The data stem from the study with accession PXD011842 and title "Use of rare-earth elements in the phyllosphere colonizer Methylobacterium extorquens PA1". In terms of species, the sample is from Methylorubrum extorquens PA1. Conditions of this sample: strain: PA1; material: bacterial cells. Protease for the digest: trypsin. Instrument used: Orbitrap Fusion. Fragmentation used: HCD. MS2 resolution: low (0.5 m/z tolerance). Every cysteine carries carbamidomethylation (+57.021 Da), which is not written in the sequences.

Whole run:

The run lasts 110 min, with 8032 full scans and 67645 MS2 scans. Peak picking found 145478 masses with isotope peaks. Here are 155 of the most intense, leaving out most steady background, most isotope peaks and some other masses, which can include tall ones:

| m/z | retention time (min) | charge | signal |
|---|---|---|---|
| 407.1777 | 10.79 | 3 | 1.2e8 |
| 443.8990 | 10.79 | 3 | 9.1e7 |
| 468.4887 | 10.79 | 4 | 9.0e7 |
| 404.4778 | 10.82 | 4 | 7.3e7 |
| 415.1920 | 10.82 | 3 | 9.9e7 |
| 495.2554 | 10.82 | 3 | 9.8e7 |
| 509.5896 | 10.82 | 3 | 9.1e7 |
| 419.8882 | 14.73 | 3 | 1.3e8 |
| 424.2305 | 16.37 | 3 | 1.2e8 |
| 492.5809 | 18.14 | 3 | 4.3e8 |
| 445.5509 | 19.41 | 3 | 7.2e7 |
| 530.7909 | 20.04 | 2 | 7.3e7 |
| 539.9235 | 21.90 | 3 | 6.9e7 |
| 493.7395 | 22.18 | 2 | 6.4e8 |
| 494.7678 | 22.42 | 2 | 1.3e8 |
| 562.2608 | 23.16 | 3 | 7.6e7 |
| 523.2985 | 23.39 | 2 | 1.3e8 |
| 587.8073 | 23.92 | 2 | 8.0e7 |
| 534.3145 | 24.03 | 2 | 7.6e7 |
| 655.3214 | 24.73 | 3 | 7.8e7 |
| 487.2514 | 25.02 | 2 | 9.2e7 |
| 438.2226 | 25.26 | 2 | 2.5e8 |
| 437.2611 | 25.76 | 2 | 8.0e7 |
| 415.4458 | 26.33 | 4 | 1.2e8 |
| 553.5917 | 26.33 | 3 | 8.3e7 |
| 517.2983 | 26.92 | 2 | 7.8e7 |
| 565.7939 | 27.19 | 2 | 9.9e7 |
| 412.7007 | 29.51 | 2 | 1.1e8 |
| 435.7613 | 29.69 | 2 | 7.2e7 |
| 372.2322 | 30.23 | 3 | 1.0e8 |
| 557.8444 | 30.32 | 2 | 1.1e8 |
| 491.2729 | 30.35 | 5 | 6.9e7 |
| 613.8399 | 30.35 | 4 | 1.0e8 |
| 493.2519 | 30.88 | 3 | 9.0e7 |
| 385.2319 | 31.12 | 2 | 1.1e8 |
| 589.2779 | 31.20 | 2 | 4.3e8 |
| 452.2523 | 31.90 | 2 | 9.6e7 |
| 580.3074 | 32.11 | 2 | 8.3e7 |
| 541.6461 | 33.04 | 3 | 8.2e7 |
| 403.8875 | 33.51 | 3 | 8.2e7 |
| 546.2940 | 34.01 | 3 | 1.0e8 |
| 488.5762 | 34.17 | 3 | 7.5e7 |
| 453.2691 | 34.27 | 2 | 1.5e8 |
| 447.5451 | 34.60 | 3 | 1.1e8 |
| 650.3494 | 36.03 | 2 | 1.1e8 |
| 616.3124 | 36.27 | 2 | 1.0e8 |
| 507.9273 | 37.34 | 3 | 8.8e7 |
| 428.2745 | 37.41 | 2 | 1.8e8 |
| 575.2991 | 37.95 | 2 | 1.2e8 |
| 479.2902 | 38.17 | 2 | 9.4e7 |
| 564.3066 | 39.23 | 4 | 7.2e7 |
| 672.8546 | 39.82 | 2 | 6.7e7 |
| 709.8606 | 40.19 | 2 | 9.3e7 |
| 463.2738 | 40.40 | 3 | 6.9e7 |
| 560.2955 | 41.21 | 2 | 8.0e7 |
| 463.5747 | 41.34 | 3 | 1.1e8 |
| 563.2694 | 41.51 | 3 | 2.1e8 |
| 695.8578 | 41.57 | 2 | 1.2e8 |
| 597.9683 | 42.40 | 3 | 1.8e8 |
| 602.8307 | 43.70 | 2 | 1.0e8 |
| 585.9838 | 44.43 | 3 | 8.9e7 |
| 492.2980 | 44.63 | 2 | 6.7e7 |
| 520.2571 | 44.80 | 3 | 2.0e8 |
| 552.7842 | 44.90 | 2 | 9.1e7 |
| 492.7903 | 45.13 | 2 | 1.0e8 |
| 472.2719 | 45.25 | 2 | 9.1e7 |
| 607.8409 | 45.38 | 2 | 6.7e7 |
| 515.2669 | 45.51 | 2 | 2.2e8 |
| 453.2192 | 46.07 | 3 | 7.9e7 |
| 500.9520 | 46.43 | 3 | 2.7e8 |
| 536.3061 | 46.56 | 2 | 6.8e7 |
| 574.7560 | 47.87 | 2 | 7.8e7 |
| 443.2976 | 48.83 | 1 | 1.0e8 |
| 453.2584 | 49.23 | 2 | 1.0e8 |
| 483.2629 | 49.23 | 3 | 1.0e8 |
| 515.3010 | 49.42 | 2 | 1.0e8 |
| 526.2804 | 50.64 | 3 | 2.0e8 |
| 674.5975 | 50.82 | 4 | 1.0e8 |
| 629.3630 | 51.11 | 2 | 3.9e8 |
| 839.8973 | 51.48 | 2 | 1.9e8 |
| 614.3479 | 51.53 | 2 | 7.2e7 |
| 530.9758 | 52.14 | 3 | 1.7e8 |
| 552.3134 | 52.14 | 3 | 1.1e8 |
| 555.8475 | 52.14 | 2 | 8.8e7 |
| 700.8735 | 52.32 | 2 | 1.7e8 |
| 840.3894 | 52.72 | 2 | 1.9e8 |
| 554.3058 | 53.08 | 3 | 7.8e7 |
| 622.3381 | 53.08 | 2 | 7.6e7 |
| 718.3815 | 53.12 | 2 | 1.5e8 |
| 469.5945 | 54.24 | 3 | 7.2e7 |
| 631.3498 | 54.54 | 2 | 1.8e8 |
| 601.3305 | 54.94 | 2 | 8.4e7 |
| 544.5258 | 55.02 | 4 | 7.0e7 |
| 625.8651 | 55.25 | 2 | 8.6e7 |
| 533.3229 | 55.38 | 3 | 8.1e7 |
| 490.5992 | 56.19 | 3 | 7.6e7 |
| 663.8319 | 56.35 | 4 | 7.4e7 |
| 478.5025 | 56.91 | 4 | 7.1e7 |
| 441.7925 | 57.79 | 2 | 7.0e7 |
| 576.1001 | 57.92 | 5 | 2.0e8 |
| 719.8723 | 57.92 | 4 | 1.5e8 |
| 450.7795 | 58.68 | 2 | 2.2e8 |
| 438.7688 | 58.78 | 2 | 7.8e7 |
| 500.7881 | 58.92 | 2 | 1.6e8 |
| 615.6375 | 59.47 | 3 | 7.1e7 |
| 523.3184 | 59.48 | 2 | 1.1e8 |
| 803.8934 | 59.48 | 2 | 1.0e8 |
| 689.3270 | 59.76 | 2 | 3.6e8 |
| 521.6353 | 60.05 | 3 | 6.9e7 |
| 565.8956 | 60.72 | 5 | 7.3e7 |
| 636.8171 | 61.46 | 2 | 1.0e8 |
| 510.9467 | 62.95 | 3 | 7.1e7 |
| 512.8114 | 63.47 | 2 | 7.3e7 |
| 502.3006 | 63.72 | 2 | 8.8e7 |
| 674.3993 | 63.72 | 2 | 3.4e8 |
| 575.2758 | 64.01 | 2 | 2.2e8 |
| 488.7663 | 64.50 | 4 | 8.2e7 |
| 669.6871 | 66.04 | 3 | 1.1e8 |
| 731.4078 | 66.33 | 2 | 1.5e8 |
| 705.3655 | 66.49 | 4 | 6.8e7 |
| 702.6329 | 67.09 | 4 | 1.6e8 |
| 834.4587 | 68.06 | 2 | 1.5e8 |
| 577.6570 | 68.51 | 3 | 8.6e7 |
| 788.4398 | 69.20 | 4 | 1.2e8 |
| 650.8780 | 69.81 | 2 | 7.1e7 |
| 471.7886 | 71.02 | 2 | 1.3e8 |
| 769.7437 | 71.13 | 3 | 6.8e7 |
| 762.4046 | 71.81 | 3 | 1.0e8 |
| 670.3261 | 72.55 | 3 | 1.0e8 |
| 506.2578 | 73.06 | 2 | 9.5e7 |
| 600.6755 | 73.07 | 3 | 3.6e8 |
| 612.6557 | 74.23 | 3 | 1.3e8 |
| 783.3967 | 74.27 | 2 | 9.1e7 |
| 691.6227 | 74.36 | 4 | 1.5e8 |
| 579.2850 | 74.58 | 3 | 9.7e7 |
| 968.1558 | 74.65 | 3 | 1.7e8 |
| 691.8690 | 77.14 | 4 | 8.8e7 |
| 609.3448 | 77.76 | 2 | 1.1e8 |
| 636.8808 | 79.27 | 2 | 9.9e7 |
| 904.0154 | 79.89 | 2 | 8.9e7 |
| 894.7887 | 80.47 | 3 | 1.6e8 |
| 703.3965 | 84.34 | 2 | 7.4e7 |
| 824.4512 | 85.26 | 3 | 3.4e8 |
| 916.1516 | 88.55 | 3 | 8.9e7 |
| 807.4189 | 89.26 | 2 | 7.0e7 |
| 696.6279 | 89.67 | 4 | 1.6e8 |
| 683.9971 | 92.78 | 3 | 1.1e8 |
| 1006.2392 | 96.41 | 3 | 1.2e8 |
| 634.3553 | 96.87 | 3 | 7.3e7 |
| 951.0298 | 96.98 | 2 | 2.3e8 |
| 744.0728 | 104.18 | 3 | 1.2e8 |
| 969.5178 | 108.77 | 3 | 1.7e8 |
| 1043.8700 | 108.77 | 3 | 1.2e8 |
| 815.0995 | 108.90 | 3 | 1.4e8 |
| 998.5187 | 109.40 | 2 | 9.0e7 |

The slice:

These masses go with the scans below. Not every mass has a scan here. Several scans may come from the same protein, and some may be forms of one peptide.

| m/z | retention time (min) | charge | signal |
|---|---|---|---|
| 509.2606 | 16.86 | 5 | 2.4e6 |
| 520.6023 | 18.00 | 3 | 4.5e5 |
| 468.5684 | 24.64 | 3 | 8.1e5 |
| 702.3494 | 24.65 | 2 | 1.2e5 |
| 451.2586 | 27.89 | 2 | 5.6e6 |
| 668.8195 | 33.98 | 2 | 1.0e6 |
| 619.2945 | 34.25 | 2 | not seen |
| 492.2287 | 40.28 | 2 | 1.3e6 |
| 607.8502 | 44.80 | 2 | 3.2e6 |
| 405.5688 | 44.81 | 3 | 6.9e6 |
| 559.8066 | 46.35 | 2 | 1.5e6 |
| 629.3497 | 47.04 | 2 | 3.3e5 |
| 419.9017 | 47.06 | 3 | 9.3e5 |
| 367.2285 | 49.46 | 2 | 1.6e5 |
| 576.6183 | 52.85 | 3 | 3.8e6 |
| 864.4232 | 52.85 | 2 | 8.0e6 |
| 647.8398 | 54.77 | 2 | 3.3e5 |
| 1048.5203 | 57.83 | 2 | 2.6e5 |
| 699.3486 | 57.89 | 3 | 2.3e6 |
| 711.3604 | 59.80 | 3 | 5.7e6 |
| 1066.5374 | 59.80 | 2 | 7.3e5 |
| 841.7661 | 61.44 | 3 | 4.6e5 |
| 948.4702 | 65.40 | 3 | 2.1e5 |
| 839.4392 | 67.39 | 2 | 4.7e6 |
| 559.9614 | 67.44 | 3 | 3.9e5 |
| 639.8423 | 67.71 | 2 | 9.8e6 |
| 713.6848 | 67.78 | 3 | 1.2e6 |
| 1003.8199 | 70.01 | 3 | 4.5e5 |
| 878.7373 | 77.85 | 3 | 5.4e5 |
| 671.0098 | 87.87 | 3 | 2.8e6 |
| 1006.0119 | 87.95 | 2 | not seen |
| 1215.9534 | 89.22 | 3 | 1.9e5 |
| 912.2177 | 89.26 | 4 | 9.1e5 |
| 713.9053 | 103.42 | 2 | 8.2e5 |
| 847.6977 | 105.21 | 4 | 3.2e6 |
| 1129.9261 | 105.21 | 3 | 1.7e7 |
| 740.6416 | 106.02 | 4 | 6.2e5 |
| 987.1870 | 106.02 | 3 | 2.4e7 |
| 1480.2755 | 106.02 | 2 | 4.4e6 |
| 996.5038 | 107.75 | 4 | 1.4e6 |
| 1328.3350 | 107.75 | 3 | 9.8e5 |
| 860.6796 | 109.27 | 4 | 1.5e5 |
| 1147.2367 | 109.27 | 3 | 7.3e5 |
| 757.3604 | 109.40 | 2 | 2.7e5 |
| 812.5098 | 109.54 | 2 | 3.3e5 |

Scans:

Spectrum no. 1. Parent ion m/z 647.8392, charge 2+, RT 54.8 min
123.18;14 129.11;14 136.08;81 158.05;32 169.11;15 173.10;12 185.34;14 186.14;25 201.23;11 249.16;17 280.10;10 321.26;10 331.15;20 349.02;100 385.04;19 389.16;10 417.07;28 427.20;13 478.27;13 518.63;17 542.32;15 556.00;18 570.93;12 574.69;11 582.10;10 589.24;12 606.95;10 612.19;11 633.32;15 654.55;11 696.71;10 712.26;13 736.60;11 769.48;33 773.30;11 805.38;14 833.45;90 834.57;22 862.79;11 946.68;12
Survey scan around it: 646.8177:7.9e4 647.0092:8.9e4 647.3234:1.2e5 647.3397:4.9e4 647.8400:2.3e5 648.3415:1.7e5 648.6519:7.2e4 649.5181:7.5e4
Fragment assignments:
ion	m/z
y3 +IEK	389.16
y5 +SI	589.24
y6 +M(ox)	736.60
y7 +P	833.45
y8 +I	946.68
b2 +NA	186.14
b3 +Y	349.02
y1-H2O	129.11
b2-NH3	169.11
b3-H2O	331.15
b5-NH3	542.32
a2	158.05
a3	321.26
Imm-Y	136.08
y7+i	834.57
Top hit: NAYIPM(ox)SIIEK 99%
Source protein: Acyl-CoA dehydrogenase family protein (KEC54_12600, A0AAX3WN27, Methylorubrum extorquens)

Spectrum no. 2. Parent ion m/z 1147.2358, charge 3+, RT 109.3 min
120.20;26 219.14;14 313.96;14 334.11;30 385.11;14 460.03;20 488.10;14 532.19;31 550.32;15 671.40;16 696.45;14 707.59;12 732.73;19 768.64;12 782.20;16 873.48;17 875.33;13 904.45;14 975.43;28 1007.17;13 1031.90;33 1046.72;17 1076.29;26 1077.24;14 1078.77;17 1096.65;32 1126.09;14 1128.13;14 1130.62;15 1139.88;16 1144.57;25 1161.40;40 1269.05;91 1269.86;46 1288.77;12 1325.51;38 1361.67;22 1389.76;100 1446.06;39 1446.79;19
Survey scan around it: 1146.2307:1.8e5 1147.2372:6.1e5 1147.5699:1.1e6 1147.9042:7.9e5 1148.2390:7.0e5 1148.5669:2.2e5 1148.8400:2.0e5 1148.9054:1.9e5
Fragment assignments:
ion	m/z
y7^2	460.03
y16^2	975.43
y17^2 +L	1031.90
y21^2	1269.05
y22^2 +L	1325.51
b2 +FA	219.14
b3 +D	334.11
b9	904.45
b5-H2O	532.19
y4 or b5	550.32
y25^2 or b26^2	1446.06
Imm-F	120.20
Top hit: FADSEIGALSEEELTQFEALIEVPDRDLFR 90%
Source protein: FAD assembly factor SdhE (KEC54_23345, A0AAX3WCT3, Methylorubrum extorquens)

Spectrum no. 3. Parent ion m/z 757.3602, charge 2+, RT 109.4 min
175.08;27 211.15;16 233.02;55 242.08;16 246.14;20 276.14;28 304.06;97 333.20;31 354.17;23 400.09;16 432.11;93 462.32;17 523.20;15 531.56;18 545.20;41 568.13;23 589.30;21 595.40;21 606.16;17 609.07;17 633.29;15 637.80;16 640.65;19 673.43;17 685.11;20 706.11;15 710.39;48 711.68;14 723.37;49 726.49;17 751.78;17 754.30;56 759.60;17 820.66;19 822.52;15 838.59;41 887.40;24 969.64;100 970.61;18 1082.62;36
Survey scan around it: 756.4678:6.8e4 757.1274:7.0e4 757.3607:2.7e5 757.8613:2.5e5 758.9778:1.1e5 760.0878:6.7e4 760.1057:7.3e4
Fragment assignments:
ion	m/z
y1 +R	175.08
y2 +A	246.14
y3 +S	333.20
y4 +E	462.32
y5 +F	609.07
y6 +T	710.39
y7 +Q	838.59
y8 +M	969.64
y9 +L	1082.62
y10^2 +Q	606.16
b2 +(fo)-GF	233.02
b3 +A	304.06
b4 +Q	432.11
b5 +L	545.20
b8-H2O	887.40
a3	276.14
y8+i	970.61
Top hit: (fo)-GFAQLMQTFESAR 90%
Source protein: Acyl-CoA dehydrogenase family protein (KEC54_12600, A0AAX3WN27, Methylorubrum extorquens)

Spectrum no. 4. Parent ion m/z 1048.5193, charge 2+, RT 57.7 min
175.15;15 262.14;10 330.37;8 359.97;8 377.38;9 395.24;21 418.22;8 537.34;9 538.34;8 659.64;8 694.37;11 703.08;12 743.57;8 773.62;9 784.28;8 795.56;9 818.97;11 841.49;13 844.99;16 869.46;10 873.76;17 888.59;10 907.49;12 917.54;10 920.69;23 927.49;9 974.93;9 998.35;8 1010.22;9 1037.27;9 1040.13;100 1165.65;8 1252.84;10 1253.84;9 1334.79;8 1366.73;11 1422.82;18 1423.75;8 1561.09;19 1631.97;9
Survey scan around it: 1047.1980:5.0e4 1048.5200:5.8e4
Fragment assignments:
ion	m/z
y1 +R	175.15
y6	694.37
y7 +T	795.56
y10 +WLA	1165.65
y11 +S	1252.84
y13 +GL	1422.82
b3 +EQH	395.24
b5 +AA	537.34
y13-H2O^2	703.08
y11+i	1253.84
y13+i	1423.75
Top hit: EQHAAHGLSWLATYGEAVR 90%
Source protein: Acyl-CoA dehydrogenase family protein (KEC54_12600, A0AAX3WN27, Methylorubrum extorquens)

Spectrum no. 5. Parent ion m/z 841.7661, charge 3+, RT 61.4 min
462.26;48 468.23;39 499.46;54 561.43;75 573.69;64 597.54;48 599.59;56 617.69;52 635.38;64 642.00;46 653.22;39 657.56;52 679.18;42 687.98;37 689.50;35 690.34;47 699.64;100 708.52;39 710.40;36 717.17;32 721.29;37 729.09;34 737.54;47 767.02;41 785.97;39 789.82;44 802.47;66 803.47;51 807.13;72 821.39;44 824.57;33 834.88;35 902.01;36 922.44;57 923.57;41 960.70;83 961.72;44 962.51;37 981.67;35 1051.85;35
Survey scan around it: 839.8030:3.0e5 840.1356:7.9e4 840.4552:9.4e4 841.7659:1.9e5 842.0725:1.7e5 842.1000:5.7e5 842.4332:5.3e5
Fragment assignments:
ion	m/z
y5	561.43
y6 +Q	689.50
y7 +L	802.47
y9 +SA	960.70
b11^2	617.69
b12^2 +A	653.22
Top hit: YRTELANLNASASTASALQSEVAR 90%
Source protein: DUF2865 domain-containing protein (KEC54_27105, A0AAX3WGM4, Methylorubrum extorquens)

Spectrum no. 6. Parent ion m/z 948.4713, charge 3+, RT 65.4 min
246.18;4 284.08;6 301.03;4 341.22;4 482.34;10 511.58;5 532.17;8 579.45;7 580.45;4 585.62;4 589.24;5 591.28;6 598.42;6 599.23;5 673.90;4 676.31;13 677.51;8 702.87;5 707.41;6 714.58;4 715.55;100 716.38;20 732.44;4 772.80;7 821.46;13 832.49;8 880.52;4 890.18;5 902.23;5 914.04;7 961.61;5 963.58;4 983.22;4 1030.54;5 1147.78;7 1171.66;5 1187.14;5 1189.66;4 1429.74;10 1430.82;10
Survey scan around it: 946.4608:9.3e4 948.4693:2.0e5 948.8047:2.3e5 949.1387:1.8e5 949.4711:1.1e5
Fragment assignments:
ion	m/z
y2 +AR	246.18
y5 +GQT	532.17
y6 +G	589.24
y7 +S	676.31
y9 +GV	832.49
y10 +E	961.61
y15	1429.74
y15^2	715.55
b3 +QLV	341.22
b6 +SAV	598.42
b10	1030.54
b5-NH3	482.34
b12-NH3	1171.66
b24-H2O^2	1147.78
y15+i	1430.82
Top hit: QLVSAVSNACTGLIPGEGQEGVSGGQTAR 90%
Source protein: DUF2865 domain-containing protein (KEC54_27105, A0AAX3WGM4, Methylorubrum extorquens)

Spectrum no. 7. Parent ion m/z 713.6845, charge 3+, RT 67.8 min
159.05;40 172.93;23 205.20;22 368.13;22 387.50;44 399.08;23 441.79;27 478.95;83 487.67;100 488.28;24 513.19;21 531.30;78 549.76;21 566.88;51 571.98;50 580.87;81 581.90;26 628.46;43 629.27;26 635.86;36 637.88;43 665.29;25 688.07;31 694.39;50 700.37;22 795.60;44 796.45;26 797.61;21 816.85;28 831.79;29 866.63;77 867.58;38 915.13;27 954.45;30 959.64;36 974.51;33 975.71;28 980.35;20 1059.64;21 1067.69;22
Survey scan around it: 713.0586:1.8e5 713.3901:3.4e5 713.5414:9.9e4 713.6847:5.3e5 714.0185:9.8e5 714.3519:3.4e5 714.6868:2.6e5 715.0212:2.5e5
Fragment assignments: none
Top hit: none found

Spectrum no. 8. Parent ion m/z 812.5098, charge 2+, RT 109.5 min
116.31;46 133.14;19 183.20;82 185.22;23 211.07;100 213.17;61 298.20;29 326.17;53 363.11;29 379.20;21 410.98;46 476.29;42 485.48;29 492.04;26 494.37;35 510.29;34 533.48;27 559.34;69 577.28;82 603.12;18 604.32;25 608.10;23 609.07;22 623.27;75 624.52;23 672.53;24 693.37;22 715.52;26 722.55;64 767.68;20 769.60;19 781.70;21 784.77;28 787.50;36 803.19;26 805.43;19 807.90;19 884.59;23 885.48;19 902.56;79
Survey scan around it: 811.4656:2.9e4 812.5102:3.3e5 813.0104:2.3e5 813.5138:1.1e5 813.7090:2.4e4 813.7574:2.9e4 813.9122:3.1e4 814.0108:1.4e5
Fragment assignments:
ion	m/z
y3 +PIP	326.17
y8	805.43
y9 +P	902.56
b2 +VI	213.17
b7	722.55
y2-H2O	211.07
y9-H2O	884.59
a2	185.22
Top hit: VIVPSLLPPPALTPIP 90%
Source protein: DUF2865 domain-containing protein (KEC54_27105, A0AAX3WGM4, Methylorubrum extorquens)

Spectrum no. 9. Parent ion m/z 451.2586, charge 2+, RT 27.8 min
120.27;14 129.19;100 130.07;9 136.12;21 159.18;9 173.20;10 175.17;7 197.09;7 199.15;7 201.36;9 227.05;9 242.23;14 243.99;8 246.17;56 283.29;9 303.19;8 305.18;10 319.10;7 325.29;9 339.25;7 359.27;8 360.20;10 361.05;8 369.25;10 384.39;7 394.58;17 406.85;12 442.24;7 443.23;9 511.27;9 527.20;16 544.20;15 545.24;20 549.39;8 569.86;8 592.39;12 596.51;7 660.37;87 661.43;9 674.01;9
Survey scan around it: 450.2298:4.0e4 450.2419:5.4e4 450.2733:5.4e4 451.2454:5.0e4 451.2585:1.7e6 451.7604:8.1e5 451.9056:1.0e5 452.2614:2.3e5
Fragment assignments:
ion	m/z
y1 +R	175.17
y3 +AL	359.27
y5 +SV	545.24
y6 +D	660.37
b2 +AG	129.19
b3 +L	242.23
b4-H2O	339.25
b7-H2O	596.51
precursor-H2O^2	442.24
y6+i	661.43
Top hit: AGLDSVALR 70%; alternatively AGLAETLAR 5%; alternatively other 25%
Another sequence also explains some of the peaks.

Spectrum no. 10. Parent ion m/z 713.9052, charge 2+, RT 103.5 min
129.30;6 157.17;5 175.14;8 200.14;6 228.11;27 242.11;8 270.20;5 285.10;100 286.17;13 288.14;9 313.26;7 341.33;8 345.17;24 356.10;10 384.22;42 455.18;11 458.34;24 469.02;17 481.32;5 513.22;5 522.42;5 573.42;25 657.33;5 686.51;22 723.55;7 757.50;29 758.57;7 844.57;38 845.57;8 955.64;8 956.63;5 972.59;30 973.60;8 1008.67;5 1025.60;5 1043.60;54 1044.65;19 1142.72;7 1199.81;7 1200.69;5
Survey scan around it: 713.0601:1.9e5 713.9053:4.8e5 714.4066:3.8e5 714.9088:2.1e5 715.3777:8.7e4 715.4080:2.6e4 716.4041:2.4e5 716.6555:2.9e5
Fragment assignments:
ion	m/z
y1 +R	175.14
y2 +L	288.14
y3 +G	345.17
y4 +I	458.34
y5 +D	573.42
y6 +L	686.51
y7 +A	757.50
y8 +S	844.57
y9 +Q	972.59
y10 +A	1043.60
y10^2	522.42
y11 +V	1142.72
y12 +G	1199.81
b2 +(carb)-AI	228.11
b3 +G	285.10
b4 +V	384.22
b5 +A	455.18
y1-H2O	157.17
y2-H2O	270.20
y9-NH3	955.64
y10-H2O	1025.60
b8-H2O	723.55
a2	200.14
a4	356.10
y7+i	758.57
y8+i	845.57
y9-NH3+i	956.63
y9+i	973.60
y10+i	1044.65
y12+i	1200.69
Top hit: (carb)-AIGVAQSALDIGLR 90%
Source protein: Acyl-CoA dehydrogenase family protein (KEC54_12600, A0AAX3WN27, Methylorubrum extorquens)

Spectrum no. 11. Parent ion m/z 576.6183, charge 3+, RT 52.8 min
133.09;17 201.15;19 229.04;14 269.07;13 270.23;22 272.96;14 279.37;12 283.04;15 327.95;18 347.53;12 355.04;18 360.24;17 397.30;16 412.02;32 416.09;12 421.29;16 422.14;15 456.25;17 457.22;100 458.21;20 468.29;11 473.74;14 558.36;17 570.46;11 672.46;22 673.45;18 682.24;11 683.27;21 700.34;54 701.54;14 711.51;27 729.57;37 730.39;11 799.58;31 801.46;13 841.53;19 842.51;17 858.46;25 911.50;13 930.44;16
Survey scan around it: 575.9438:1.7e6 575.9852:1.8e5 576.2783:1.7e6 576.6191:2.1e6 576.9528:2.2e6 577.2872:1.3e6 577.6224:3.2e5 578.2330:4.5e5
Fragment assignments:
ion	m/z
y3 +ANR	360.24
y4 +P	457.22
y5 +T	558.36
y6 +N	672.46
y7 +G	729.57
y8 +E	858.46
b3 +TPA	270.23
b7	700.34
b8 +V	799.58
b15-H2O^2 or y7-H2O	711.51
y4+i	458.21
y7+i	730.39
Top hit: TPAIDAMVAEGNTPANR 99%
Source protein: Acyl-CoA dehydrogenase family protein (KEC54_12600, A0AAX3WN27, Methylorubrum extorquens)

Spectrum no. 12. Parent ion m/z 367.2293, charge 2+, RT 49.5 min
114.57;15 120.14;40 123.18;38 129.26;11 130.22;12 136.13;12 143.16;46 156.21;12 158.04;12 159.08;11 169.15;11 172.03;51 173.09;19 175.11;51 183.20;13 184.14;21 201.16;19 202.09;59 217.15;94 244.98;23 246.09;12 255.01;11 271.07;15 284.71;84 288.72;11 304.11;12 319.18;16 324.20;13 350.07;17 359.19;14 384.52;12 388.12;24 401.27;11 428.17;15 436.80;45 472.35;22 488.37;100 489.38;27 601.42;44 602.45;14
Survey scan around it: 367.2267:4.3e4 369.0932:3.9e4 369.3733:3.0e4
Fragment assignments: none
Top hit: unassigned

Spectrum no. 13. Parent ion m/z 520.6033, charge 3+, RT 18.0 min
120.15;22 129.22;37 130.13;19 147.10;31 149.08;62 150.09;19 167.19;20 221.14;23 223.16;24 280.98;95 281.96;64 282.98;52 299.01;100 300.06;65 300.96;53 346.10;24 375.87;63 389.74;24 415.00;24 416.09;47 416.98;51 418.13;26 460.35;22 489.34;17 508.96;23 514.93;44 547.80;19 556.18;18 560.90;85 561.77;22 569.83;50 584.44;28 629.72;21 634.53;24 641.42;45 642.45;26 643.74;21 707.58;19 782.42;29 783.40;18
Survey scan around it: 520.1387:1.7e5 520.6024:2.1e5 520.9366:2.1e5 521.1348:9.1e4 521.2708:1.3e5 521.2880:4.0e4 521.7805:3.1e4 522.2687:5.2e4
Fragment assignments:
ion	m/z
y1 +K	147.10
y7	782.42
y8^2 +H	460.35
b5	584.44
b6 +G	641.42
b7^2 +H	389.74
b11^2	569.83
b13^2 +FQ	707.58
b12-H2O^2	634.53
a1 or y1-H2O	129.22
b12^2 or y12-H2O^2	643.74
precursor-H2O^3	514.93
Imm-F	120.15
y7+i	783.40
Top hit: RVSLQGHGSDTFQK 99%
Source protein: Multifunctional fusion protein (thiG, A0A2N9AY95, Methylorubrum extorquens)

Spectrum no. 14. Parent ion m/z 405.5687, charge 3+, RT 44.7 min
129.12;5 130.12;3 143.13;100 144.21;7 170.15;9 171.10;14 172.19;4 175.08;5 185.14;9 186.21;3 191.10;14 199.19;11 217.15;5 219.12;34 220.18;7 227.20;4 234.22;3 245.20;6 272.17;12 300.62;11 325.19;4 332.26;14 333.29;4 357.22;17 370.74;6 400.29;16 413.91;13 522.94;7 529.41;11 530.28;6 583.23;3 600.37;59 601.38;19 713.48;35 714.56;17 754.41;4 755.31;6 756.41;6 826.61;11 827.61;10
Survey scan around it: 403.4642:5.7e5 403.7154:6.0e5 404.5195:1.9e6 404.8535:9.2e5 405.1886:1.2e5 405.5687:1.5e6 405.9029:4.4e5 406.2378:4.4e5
Fragment assignments:
ion	m/z
y1 +R	175.08
y2 +P	272.17
y3 +K	400.29
y4 +E	529.41
y5 +A	600.37
y5^2	300.62
y6 +I	713.48
y6^2	357.22
y7 +L	826.61
y7^2	413.91
y9^2 +SM	522.94
b2 +GL	171.10
a2	143.13
y5+i	601.38
y6+i	714.56
Top hit: GLSMLIAEKPR 99%
Source protein: Acyl-CoA dehydrogenase family protein (KEC54_12600, A0AAX3WN27, Methylorubrum extorquens)

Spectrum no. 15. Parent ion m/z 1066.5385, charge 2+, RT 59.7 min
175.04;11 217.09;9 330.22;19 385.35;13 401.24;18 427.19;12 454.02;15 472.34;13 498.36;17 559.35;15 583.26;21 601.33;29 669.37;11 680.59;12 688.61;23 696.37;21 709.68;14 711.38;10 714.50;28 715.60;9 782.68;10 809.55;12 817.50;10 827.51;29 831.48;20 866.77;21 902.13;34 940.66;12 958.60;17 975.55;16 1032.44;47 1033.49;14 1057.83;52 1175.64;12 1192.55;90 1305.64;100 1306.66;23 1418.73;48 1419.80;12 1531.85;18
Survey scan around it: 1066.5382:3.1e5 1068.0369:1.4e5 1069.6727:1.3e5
Fragment assignments:
ion	m/z
y1 +R	175.04
y4 +QKQ	559.35
y5 +E	688.61
y6 +E	817.50
y8 +GT	975.55
y9 +G	1032.44
y10 +C	1192.55
y11 +L	1305.64
y12 +I	1418.73
y13 +L	1531.85
y15^2 +AE	866.77
y16^2 +A	902.13
b2 +SE	217.09
b3 +I	330.22
b4 +A	401.24
b5 +A	472.34
b6 +E	601.33
b7 +L	714.50
b8 +I	827.51
b9 +L	940.66
y10-NH3	1175.64
b6-H2O	583.26
b7-H2O	696.37
b8-H2O	809.55
y17^2 or y8-NH3	958.60
precursor-H2O^2	1057.83
b7+i	715.60
y9+i	1033.49
y11+i	1306.66
y12+i	1419.80
Top hit: SEIAAELILCGGTEEQKQR 99%
Source protein: Acyl-CoA dehydrogenase family protein (KEC54_12600, A0AAX3WN27, Methylorubrum extorquens)

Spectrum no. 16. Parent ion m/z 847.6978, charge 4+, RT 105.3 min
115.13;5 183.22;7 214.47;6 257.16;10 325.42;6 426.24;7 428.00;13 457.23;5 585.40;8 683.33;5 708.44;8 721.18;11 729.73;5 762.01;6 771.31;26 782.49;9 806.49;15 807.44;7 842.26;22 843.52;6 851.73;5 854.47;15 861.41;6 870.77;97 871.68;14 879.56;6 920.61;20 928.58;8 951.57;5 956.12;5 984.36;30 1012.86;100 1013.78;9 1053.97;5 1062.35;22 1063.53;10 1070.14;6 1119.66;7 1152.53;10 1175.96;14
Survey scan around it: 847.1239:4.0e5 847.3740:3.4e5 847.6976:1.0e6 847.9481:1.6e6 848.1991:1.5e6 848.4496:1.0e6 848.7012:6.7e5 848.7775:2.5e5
Fragment assignments:
ion	m/z
y16^2	806.49
y17^2 +A	842.26
y18^2 +G	870.77
y21^2 +GAV	984.36
y22^2 +G	1012.86
y23^2 +V	1062.35
y23^3	708.44
y26^2 +GGI	1175.96
y28^3 +PI	854.47
b3 +GAQ	257.16
b14	1152.53
b26^2	1053.97
b5-NH3	426.24
b9 or y6	771.31
precursor-H2O^4	843.52
Top hit: GAQEGADAAGPIGGIVGGAVGAATGTIGGILGVEDRPR 90%
Source protein: DUF1236 domain-containing protein (BK022_06895, A0A1S1P7H2, Methylorubrum extorquens)

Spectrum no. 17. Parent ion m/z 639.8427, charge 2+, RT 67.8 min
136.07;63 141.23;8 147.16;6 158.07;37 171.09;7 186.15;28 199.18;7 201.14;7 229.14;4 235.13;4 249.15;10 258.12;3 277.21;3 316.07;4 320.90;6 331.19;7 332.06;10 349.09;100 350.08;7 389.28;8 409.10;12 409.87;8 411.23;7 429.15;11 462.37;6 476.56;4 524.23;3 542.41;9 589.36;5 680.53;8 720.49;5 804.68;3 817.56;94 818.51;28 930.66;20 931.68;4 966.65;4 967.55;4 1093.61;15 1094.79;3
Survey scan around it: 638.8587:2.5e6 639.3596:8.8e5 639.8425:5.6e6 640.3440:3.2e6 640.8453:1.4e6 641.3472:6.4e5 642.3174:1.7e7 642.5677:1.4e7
Compared with scan 1, the neutral mass is about 15.99 Da lighter. Shared peaks include that scan's b2, b3, y3 and y5. Moved by the same mass: scan 1's y6 to 720.49, y7 to 817.56, y8 to 930.66.
Fragment assignments:
ion	m/z
y1 +K	147.16
y3 +IE	389.28
y5 +SI	589.36
y6 +M	720.49
y7 +P	817.56
y7^2	409.10
y8 +I	930.66
y9 +Y	1093.61
b2 +NA	186.15
b3 +Y	349.09
b4 +I	462.37
y2-H2O	258.12
b3-H2O	331.19
b3-NH3	332.06
b5-NH3	542.41
a2	158.07
Imm-Y	136.07
b3+i	350.08
y7+i	818.51
y8+i	931.68
y9+i	1094.79
Top hit: NAYIPMSIIEK 99%
Source protein: Acyl-CoA dehydrogenase family protein (KEC54_12600, A0AAX3WN27, Methylorubrum extorquens)

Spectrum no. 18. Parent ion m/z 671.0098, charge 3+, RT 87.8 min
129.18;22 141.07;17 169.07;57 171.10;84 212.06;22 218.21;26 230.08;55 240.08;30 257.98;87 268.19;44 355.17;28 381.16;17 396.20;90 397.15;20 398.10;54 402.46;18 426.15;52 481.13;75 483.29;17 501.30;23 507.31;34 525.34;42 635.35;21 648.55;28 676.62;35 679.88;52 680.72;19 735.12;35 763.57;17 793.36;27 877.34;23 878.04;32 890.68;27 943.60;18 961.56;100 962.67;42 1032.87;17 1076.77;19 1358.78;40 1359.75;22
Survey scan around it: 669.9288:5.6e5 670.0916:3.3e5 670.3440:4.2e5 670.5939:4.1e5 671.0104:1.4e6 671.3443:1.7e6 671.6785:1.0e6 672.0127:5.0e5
Fragment assignments:
ion	m/z
y2 +AK	218.21
y5 +VAL	501.30
y6 +F	648.55
y7 +D	763.57
y9 +PT	961.56
y10 +D	1076.77
y13 +PAN	1358.78
y13^2	679.88
y17^2	877.34
b2 +(fo)-AA	171.10
b4 +SP	355.17
b5 +A	426.15
b6 +V	525.34
y1-H2O	129.18
y5-H2O	483.29
y9-H2O	943.60
b3-H2O	240.08
b6-H2O	507.31
b7-H2O	635.35
a3	230.08
y4 or b9-H2O^2	402.46
y15^2 or a9	793.36
y9+i	962.67
y13+i	1359.75
Top hit: (fo)-AASPAVQPANDPTDFVALAK 90%
Source protein: Acyl-CoA dehydrogenase family protein (KEC54_12600, A0AAX3WN27, Methylorubrum extorquens)

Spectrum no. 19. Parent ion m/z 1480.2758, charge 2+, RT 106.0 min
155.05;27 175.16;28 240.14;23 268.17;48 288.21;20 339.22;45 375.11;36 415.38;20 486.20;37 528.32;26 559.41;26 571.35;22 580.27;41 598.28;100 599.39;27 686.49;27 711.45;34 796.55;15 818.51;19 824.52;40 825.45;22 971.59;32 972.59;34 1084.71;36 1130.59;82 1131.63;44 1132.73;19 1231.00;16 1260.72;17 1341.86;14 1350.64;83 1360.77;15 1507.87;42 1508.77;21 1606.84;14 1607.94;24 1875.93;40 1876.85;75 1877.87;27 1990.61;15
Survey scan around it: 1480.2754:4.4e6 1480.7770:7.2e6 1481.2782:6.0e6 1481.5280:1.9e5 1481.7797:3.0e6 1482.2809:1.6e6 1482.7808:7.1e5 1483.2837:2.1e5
Fragment assignments:
ion	m/z
y1 +R	175.16
y2 +L	288.21
y3 +S	375.11
y5 +LA	559.41
y8 +GSD	818.51
y11 +PNT	1130.59
y13 +TE	1360.77
y14 +F	1507.87
y15 +V	1606.84
y18 +PTA	1875.93
y27^2	1350.64
b4	415.38
b5 +I	528.32
b6 +A	599.39
b7 +S	686.49
b10 +GDI	971.59
b11 +L	1084.71
a6	571.35
y11+i	1131.63
y14+i	1508.77
Top hit: FLPGIASGDILPTAVFTEPNTGSDLASLR 99%
Source protein: Acyl-CoA dehydrogenase family protein (KEC54_12600, A0AAX3WN27, Methylorubrum extorquens)

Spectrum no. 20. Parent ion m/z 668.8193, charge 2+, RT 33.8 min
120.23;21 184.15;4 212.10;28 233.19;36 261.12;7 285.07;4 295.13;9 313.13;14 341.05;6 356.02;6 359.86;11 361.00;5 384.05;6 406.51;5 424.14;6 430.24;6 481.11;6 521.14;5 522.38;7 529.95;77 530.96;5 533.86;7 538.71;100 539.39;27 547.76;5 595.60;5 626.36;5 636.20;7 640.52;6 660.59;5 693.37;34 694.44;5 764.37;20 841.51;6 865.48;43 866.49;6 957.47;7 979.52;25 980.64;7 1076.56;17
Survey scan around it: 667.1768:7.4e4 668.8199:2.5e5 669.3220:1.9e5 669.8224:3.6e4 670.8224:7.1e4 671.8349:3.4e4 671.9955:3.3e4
Fragment assignments:
ion	m/z
y5	636.20
y6 +G	693.37
y7 +A	764.37
y8 +T	865.48
y9 +N	979.52
y10 +P	1076.56
y10^2	538.71
y11^2 +L	595.60
b2 +FL	261.12
y10-H2O^2	529.95
b6-H2O	626.36
a2	233.19
y6+i	694.44
y8+i	866.49
y9+i	980.64
Top hit: FLPNTAGCETAR 99%
Source protein: Multifunctional fusion protein (thiG, A0A2N9AY95, Methylorubrum extorquens)

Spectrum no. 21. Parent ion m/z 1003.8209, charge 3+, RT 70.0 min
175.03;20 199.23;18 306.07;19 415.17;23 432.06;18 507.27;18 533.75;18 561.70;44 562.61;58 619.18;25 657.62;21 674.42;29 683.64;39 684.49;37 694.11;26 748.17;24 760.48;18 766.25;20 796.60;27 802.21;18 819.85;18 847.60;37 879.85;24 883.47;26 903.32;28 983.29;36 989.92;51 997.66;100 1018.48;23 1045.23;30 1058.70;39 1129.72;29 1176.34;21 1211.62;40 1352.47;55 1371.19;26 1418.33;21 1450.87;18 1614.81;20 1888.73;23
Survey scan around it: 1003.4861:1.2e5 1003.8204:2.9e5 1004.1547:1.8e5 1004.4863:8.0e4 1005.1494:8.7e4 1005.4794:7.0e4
Fragment assignments:
ion	m/z
y1 +R	175.03
y2 +M	306.07
y7^2	432.06
y9^2 +ME	561.70
y10^2 +D	619.18
y11^2 +E	683.64
y23^2	1176.34
b27^2	1352.47
precursor-H2O^3	997.66
Top hit: IREATSAGAATIGASGLDEDMEAIRSEMR at M+1 90%
Source protein: Acyl-CoA dehydrogenase family protein (KEC54_12600, A0AAX3WN27, Methylorubrum extorquens)

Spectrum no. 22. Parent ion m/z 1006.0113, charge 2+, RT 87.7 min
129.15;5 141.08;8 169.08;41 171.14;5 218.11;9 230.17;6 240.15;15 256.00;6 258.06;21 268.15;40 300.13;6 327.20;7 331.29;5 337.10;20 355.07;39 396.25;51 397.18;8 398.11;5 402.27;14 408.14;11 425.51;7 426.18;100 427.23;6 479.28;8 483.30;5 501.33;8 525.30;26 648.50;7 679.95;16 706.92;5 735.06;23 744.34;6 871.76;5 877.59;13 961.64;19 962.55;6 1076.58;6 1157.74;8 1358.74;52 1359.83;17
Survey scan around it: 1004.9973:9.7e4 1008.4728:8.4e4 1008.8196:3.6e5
Same neutral mass as scan 18, in a different charge state and at about the same time. Recurring here: that scan's y2, y5, y6, y9, y10, y13, y13^2 and y17^2.
Fragment assignments:
ion	m/z
y2 +AK	218.11
y3 +L	331.29
y4 +A	402.27
y5 +V	501.33
y6 +F	648.50
y9 +PTD	961.64
y10 +D	1076.58
y13 +PAN	1358.74
y13^2	679.95
y14^2 +Q	744.34
y17^2 +PAV	877.59
b2 +(fo)-AA	171.14
b3 +S	258.06
b4 +P	355.07
b5 +A	426.18
b6 +V	525.30
y1-H2O	129.15
y5-H2O	483.30
y14-H2O^2	735.06
b3-H2O	240.15
b4-H2O	337.10
b5-H2O	408.14
a3	230.17
a4	327.20
b5+i	427.23
y9+i	962.55
y13+i	1359.83
Top hit: (fo)-AASPAVQPANDPTDFVALAK 90%
Source protein: Acyl-CoA dehydrogenase family protein (KEC54_12600, A0AAX3WN27, Methylorubrum extorquens)

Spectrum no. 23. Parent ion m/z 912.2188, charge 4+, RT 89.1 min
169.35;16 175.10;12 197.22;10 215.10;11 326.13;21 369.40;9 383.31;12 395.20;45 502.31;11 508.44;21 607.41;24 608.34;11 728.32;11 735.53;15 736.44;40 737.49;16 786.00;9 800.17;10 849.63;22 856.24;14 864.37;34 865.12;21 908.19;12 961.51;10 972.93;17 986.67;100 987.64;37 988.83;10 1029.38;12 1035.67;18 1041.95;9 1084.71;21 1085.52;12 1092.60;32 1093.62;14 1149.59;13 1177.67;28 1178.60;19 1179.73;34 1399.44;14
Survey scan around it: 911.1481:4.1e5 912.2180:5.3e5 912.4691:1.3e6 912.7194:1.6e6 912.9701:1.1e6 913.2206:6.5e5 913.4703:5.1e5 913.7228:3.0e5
Fragment assignments:
ion	m/z
y1 +R	175.10
y3 +GY	395.20
y4 +L	508.44
y5 +V	607.41
y6 +E	736.44
y7 +I	849.63
y9 +GE	1035.67
y10 +G	1092.60
y11 +S	1179.73
b5	502.31
b14^2	735.53
b15^2 +E	800.17
b16^2 +E	864.37
b18^2 +PF	986.67
b22^2	1177.67
b27^2	1399.44
y8-NH3	961.51
b20^2 or b31^3	1084.71
precursor-H2O^4	908.19
y5+i	608.34
y6+i	737.49
y10+i	1093.62
Top hit: GLSMLIAEKPRGTDEEPFPVEGLSGGEIEVLGYR 99%
Source protein: Acyl-CoA dehydrogenase family protein (KEC54_12600, A0AAX3WN27, Methylorubrum extorquens)

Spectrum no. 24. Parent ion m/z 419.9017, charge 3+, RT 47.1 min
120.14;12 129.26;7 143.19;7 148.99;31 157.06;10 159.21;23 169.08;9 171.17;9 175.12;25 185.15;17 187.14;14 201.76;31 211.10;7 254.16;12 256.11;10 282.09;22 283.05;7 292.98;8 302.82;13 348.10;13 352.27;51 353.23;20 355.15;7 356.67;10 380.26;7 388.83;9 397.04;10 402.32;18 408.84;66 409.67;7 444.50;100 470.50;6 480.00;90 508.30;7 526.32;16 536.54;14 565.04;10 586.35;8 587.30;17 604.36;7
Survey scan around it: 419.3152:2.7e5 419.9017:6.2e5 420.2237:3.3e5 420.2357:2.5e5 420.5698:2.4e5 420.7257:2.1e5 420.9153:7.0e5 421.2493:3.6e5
Fragment assignments:
ion	m/z
y1 +R	175.12
y3 +AR	402.32
y3^2	201.76
y5 +SD	604.36
y5^2	302.82
y6^2 +V	352.27
y7^2 +L	408.84
y8^2 +A	444.50
y9^2 +A	480.00
y10^2 +L	536.54
y11^2 +G	565.04
b2 +EG	187.14
y5-H2O	586.35
y5-NH3	587.30
b2-H2O	169.08
a2	159.21
Top hit: EGLAALVSDARR 99%
Source protein: SDR family oxidoreductase (KEC54_13385, A0AAX3WM22, Methylorubrum extorquens)

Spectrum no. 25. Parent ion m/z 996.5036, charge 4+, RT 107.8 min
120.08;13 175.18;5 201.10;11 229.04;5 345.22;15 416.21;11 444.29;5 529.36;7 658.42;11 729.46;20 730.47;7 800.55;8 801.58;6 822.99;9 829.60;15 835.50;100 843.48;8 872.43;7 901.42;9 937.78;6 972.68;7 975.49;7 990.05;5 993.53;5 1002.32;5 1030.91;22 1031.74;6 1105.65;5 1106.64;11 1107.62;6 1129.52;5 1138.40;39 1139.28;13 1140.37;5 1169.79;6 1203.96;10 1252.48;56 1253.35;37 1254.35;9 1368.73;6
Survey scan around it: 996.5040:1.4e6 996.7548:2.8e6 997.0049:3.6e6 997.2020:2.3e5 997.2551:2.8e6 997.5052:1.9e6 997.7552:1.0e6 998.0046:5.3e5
Fragment assignments:
ion	m/z
y1 +R	175.18
y3 +GL	345.22
y4 +A	416.21
y5 +L	529.36
y6 +E	658.42
y7 +A	729.46
y8 +A	800.55
y9 +T	901.42
y11 +GF	1105.65
y18^2	937.78
y19^2 +E	1002.32
y20^2 +G	1030.91
y22^2 +SQ	1138.40
y23^2 +M	1203.96
y24^2 +P	1252.48
y24^3	835.50
b9	975.49
b10 +M	1106.64
Imm-F	120.08
y7+i	730.47
b10+i	1107.62
Top hit: IGVGEYLDQMFGGIPMSQGEMVRPTALGFTAAELAGLR 99%
Source protein: Acyl-CoA dehydrogenase family protein (KEC54_12600, A0AAX3WN27, Methylorubrum extorquens)

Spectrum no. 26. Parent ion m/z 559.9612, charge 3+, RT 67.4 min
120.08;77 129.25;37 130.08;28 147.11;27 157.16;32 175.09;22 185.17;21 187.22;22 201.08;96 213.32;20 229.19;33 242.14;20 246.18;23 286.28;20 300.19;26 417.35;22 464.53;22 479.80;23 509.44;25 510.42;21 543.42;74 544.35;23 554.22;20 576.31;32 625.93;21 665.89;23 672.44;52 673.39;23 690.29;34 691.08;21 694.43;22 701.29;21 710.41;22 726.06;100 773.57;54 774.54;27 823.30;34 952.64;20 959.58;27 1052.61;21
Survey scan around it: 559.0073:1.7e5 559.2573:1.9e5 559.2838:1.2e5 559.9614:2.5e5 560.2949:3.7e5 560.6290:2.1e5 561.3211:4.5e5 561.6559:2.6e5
Fragment assignments:
ion	m/z
y1 +K	147.11
y2 +V	246.18
y5 +ALL	543.42
y6 +E	672.44
y7 +T	773.57
y9 +GE	959.58
y12^2 +GSF	625.93
y13^2 +E	690.29
b2 +LQ	242.14
y2-NH3	229.19
b7-H2O	701.29
Imm-F	120.08
y5+i	544.35
y6+i	673.39
y7+i	774.54
Top hit: LQGEGSFGETEALLVK 99%
Source protein: Acyl-CoA dehydrogenase family protein (KEC54_12600, A0AAX3WN27, Methylorubrum extorquens)

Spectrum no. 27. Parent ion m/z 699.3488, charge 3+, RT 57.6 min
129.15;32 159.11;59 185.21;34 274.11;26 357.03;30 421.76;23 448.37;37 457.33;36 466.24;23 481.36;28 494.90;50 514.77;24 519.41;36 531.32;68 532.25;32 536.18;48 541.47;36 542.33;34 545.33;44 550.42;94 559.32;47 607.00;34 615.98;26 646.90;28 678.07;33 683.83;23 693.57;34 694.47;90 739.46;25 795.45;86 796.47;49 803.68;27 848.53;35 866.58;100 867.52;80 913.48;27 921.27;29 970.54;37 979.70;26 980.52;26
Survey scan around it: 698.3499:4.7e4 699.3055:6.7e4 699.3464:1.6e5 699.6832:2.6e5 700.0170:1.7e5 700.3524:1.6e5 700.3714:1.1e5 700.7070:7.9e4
Fragment assignments:
ion	m/z
y2 +VR	274.11
y5 +GEA	531.32
y6 +Y	694.47
y7 +T	795.45
y8 +A	866.58
y9 +L	979.70
y12^2 +LSW	683.83
b4	466.24
b10^2	559.32
b11^2 +L	615.98
y9-H2O^2	481.36
b9-H2O	913.48
precursor-H2O^3	693.57
Imm-W	159.11
y5+i	532.25
y7+i	796.47
Top hit: EQHAAHGLSWLATYGEAVR 90%
Source protein: Acyl-CoA dehydrogenase family protein (KEC54_12600, A0AAX3WN27, Methylorubrum extorquens)

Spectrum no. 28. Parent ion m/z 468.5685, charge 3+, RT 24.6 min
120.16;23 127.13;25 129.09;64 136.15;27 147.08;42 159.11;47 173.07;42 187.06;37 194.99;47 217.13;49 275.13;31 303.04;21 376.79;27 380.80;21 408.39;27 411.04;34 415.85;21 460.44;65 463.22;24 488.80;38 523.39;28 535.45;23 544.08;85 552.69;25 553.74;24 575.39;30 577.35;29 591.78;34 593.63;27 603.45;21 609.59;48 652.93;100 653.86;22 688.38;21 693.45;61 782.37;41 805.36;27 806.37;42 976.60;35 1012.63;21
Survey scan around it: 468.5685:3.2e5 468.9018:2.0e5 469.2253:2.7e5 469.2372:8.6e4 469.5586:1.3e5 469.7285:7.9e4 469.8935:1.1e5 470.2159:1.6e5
Compared with scan 13, this peptide measures about 156.10 Da lighter. Shared peaks include that scan's y1, y7 and y8^2.
Fragment assignments:
ion	m/z
y1 +K	147.08
y2 +Q	275.13
y4 +TF	523.39
y7 +GSD	782.37
y8^2 +H	460.44
y9^2 +G	488.80
y10^2 +Q	552.69
y11^2 +L	609.59
y12^2 +S	652.93
b2 +VS	187.06
y1-H2O	129.09
a2	159.11
Imm-F	120.16
Top hit: VSLQGHGSDTFQK 99%
Source protein: Multifunctional fusion protein (thiG, A0A2N9AY95, Methylorubrum extorquens)

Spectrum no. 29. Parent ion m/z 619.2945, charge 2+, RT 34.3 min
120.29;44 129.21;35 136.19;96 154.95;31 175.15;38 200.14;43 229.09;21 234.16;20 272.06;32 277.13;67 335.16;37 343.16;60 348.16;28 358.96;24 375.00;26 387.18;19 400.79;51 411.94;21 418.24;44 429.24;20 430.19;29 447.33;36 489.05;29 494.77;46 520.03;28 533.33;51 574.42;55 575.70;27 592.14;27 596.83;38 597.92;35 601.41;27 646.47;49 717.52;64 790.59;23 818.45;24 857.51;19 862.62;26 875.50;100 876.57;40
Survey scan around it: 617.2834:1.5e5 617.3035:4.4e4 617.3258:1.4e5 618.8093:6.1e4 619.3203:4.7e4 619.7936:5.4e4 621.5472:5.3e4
Fragment assignments:
ion	m/z
y1 +R	175.15
y4 +AGD	418.24
y5 +D	533.33
y6 +L	646.47
y7 +A	717.52
y8 +T	818.45
y9 +G	875.50
y10^2 +Y	520.03
b2 +AG	129.21
b3 +A	200.14
y9-H2O	857.51
y9-H2O^2	429.24
Imm-Y	136.19
y9+i	876.57
Top hit: AGAYGTALDAGDR 99%
Source protein: a variant or close relative of Ubiquinol-cytochrome C chaperone (KEC54_11715, A0AAX3WN81, Methylorubrum extorquens)

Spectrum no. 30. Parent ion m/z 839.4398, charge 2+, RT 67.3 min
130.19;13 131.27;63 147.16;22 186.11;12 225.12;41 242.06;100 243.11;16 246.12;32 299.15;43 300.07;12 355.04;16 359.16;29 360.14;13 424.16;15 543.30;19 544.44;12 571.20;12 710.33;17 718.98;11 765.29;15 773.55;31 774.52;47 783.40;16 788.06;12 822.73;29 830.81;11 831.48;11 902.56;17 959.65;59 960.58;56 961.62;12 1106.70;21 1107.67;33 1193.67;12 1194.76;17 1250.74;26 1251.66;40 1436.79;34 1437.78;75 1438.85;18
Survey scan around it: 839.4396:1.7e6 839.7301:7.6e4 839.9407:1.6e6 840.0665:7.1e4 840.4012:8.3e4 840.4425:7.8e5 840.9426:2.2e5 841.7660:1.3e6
The same neutral mass as scan 26, in a different charge state and at about the same time. The peaks in common include scan 26's b2, y1, y2, y5, y7 and y9.
Fragment assignments:
ion	m/z
y1 +K	147.16
y2 +V	246.12
y3 +L	359.16
y5 +AL	543.30
y7 +TE	773.55
y8 +E	902.56
y9 +G	959.65
y10 +F	1106.70
y11 +S	1193.67
y12 +G	1250.74
y14 +GE	1436.79
y14^2	718.98
b2 +LQ	242.06
b3 +G	299.15
y1-NH3	130.19
b2-NH3	225.12
precursor-H2O^2	830.81
Top hit: LQGEGSFGETEALLVK 99%
Source protein: Acyl-CoA dehydrogenase family protein (KEC54_12600, A0AAX3WN27, Methylorubrum extorquens)

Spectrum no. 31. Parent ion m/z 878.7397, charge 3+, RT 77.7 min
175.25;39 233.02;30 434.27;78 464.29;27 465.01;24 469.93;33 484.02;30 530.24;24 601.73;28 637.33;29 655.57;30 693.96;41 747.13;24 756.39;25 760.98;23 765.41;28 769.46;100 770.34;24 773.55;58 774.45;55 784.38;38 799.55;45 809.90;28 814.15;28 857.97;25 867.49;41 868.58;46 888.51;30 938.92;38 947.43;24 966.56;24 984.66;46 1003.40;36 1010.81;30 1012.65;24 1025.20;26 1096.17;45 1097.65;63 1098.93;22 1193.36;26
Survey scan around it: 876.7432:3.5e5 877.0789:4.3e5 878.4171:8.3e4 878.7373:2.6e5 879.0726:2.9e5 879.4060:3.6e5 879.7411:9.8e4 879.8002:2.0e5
Fragment assignments:
ion	m/z
y1 +R	175.25
y3 +CE	464.29
y6 +PVI	773.55
y7 +D	888.51
y8 +D	1003.40
y12^2	769.46
b6	637.33
b7 +F	784.38
b9 +TV	984.66
b10 +L	1097.65
b8-H2O	867.49
b9-H2O	966.56
y6-NH3 or a7	756.39
Top hit: HLVDDGFTVLPYCNDDPVICER 90%
Source protein: Multifunctional fusion protein (thiG, A0A2N9AY95, Methylorubrum extorquens)

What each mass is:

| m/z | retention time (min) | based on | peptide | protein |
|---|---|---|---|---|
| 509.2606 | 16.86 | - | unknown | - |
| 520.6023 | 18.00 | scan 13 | RVSLQGHGSDTFQK | thiG |
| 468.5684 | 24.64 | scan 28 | VSLQGHGSDTFQK | thiG |
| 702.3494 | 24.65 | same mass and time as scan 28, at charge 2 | VSLQGHGSDTFQK | thiG |
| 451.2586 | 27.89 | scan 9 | AGLDSVALR (uncertain) | - |
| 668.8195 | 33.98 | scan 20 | FLPNTAGCETAR | thiG |
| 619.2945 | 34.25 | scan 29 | AGAYGTALDAGDR | a variant or close relative of Ubiquinol-cytochrome C chaperone (A0AAX3WN81) |
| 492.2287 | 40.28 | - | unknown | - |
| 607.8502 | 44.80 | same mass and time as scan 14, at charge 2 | GLSMLIAEKPR | Acyl-CoA dehydrogenase family protein (A0AAX3WN27) |
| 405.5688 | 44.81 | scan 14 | GLSMLIAEKPR | Acyl-CoA dehydrogenase family protein (A0AAX3WN27) |
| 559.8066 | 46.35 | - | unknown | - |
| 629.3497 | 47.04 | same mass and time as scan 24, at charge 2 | EGLAALVSDARR | SDR family oxidoreductase (A0AAX3WM22) |
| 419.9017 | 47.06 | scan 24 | EGLAALVSDARR | SDR family oxidoreductase (A0AAX3WM22) |
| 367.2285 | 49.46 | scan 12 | unknown | - |
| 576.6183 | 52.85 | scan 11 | TPAIDAMVAEGNTPANR | Acyl-CoA dehydrogenase family protein (A0AAX3WN27) |
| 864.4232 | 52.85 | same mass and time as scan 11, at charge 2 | TPAIDAMVAEGNTPANR | Acyl-CoA dehydrogenase family protein (A0AAX3WN27) |
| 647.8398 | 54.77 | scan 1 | NAYIPM(ox)SIIEK | Acyl-CoA dehydrogenase family protein (A0AAX3WN27) |
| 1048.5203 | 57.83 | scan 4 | EQHAAHGLSWLATYGEAVR | Acyl-CoA dehydrogenase family protein (A0AAX3WN27) |
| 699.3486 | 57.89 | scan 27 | EQHAAHGLSWLATYGEAVR | Acyl-CoA dehydrogenase family protein (A0AAX3WN27) |
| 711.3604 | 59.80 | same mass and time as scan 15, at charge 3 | SEIAAELILCGGTEEQKQR | Acyl-CoA dehydrogenase family protein (A0AAX3WN27) |
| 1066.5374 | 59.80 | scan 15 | SEIAAELILCGGTEEQKQR | Acyl-CoA dehydrogenase family protein (A0AAX3WN27) |
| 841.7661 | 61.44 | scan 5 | YRTELANLNASASTASALQSEVAR | DUF2865 domain-containing protein (A0AAX3WGM4) |
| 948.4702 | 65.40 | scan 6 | QLVSAVSNACTGLIPGEGQEGVSGGQTAR | DUF2865 domain-containing protein (A0AAX3WGM4) |
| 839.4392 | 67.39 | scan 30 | LQGEGSFGETEALLVK | Acyl-CoA dehydrogenase family protein (A0AAX3WN27) |
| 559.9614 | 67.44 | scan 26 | LQGEGSFGETEALLVK | Acyl-CoA dehydrogenase family protein (A0AAX3WN27) |
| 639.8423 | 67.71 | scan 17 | NAYIPMSIIEK | Acyl-CoA dehydrogenase family protein (A0AAX3WN27) |
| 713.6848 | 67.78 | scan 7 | unknown | - |
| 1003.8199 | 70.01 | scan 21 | IREATSAGAATIGASGLDEDMEAIRSEMR at M+1 | Acyl-CoA dehydrogenase family protein (A0AAX3WN27) |
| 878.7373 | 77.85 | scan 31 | HLVDDGFTVLPYCNDDPVICER | thiG |
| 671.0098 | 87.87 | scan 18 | (fo)-AASPAVQPANDPTDFVALAK | Acyl-CoA dehydrogenase family protein (A0AAX3WN27) |
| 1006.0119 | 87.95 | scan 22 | (fo)-AASPAVQPANDPTDFVALAK | Acyl-CoA dehydrogenase family protein (A0AAX3WN27) |
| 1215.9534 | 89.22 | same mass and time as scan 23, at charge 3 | GLSMLIAEKPRGTDEEPFPVEGLSGGEIEVLGYR | Acyl-CoA dehydrogenase family protein (A0AAX3WN27) |
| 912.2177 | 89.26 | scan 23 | GLSMLIAEKPRGTDEEPFPVEGLSGGEIEVLGYR | Acyl-CoA dehydrogenase family protein (A0AAX3WN27) |
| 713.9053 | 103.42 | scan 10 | (carb)-AIGVAQSALDIGLR | Acyl-CoA dehydrogenase family protein (A0AAX3WN27) |
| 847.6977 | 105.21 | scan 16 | GAQEGADAAGPIGGIVGGAVGAATGTIGGILGVEDRPR | DUF1236 domain-containing protein (A0A1S1P7H2) |
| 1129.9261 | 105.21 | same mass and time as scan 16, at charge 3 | GAQEGADAAGPIGGIVGGAVGAATGTIGGILGVEDRPR | DUF1236 domain-containing protein (A0A1S1P7H2) |
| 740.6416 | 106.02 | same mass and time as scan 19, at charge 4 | FLPGIASGDILPTAVFTEPNTGSDLASLR | Acyl-CoA dehydrogenase family protein (A0AAX3WN27) |
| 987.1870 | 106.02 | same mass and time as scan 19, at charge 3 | FLPGIASGDILPTAVFTEPNTGSDLASLR | Acyl-CoA dehydrogenase family protein (A0AAX3WN27) |
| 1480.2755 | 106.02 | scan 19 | FLPGIASGDILPTAVFTEPNTGSDLASLR | Acyl-CoA dehydrogenase family protein (A0AAX3WN27) |
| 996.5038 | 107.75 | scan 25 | IGVGEYLDQMFGGIPMSQGEMVRPTALGFTAAELAGLR | Acyl-CoA dehydrogenase family protein (A0AAX3WN27) |
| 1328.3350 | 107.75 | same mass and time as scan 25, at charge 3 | IGVGEYLDQMFGGIPMSQGEMVRPTALGFTAAELAGLR | Acyl-CoA dehydrogenase family protein (A0AAX3WN27) |
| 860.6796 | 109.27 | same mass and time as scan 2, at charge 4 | FADSEIGALSEEELTQFEALIEVPDRDLFR | FAD assembly factor SdhE (A0AAX3WCT3) |
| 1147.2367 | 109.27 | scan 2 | FADSEIGALSEEELTQFEALIEVPDRDLFR | FAD assembly factor SdhE (A0AAX3WCT3) |
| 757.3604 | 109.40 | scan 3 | (fo)-GFAQLMQTFESAR | Acyl-CoA dehydrogenase family protein (A0AAX3WN27) |
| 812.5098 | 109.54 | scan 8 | VIVPSLLPPPALTPIP | DUF2865 domain-containing protein (A0AAX3WGM4) |

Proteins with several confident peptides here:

- Scans 1, 3, 4, 10, 11, 14, 15, 17, 18, 19, 21, 22, 23, 25, 26, 27 and 30: 13 peptides of Acyl-CoA dehydrogenase family protein (KEC54_12600, A0AAX3WN27, Methylorubrum extorquens). These scans cover residues 2-21, 57-75, 84-154, 161-189, 207-217, 263-310, 353-386, 413-425 and 432-445 of its 562 residues.
- Scans 5, 6 and 8: 3 peptides of DUF2865 domain-containing protein (KEC54_27105, A0AAX3WGM4, Methylorubrum extorquens). These scans cover residues 70-93, 146-174 and 351-366 of its 366 residues.
- Scans 13, 20, 28 and 31: 4 peptides of Multifunctional fusion protein (thiG, A0A2N9AY95, Methylorubrum extorquens). These scans cover residues 65-78, 84-95 and 137-158 of its 482 residues.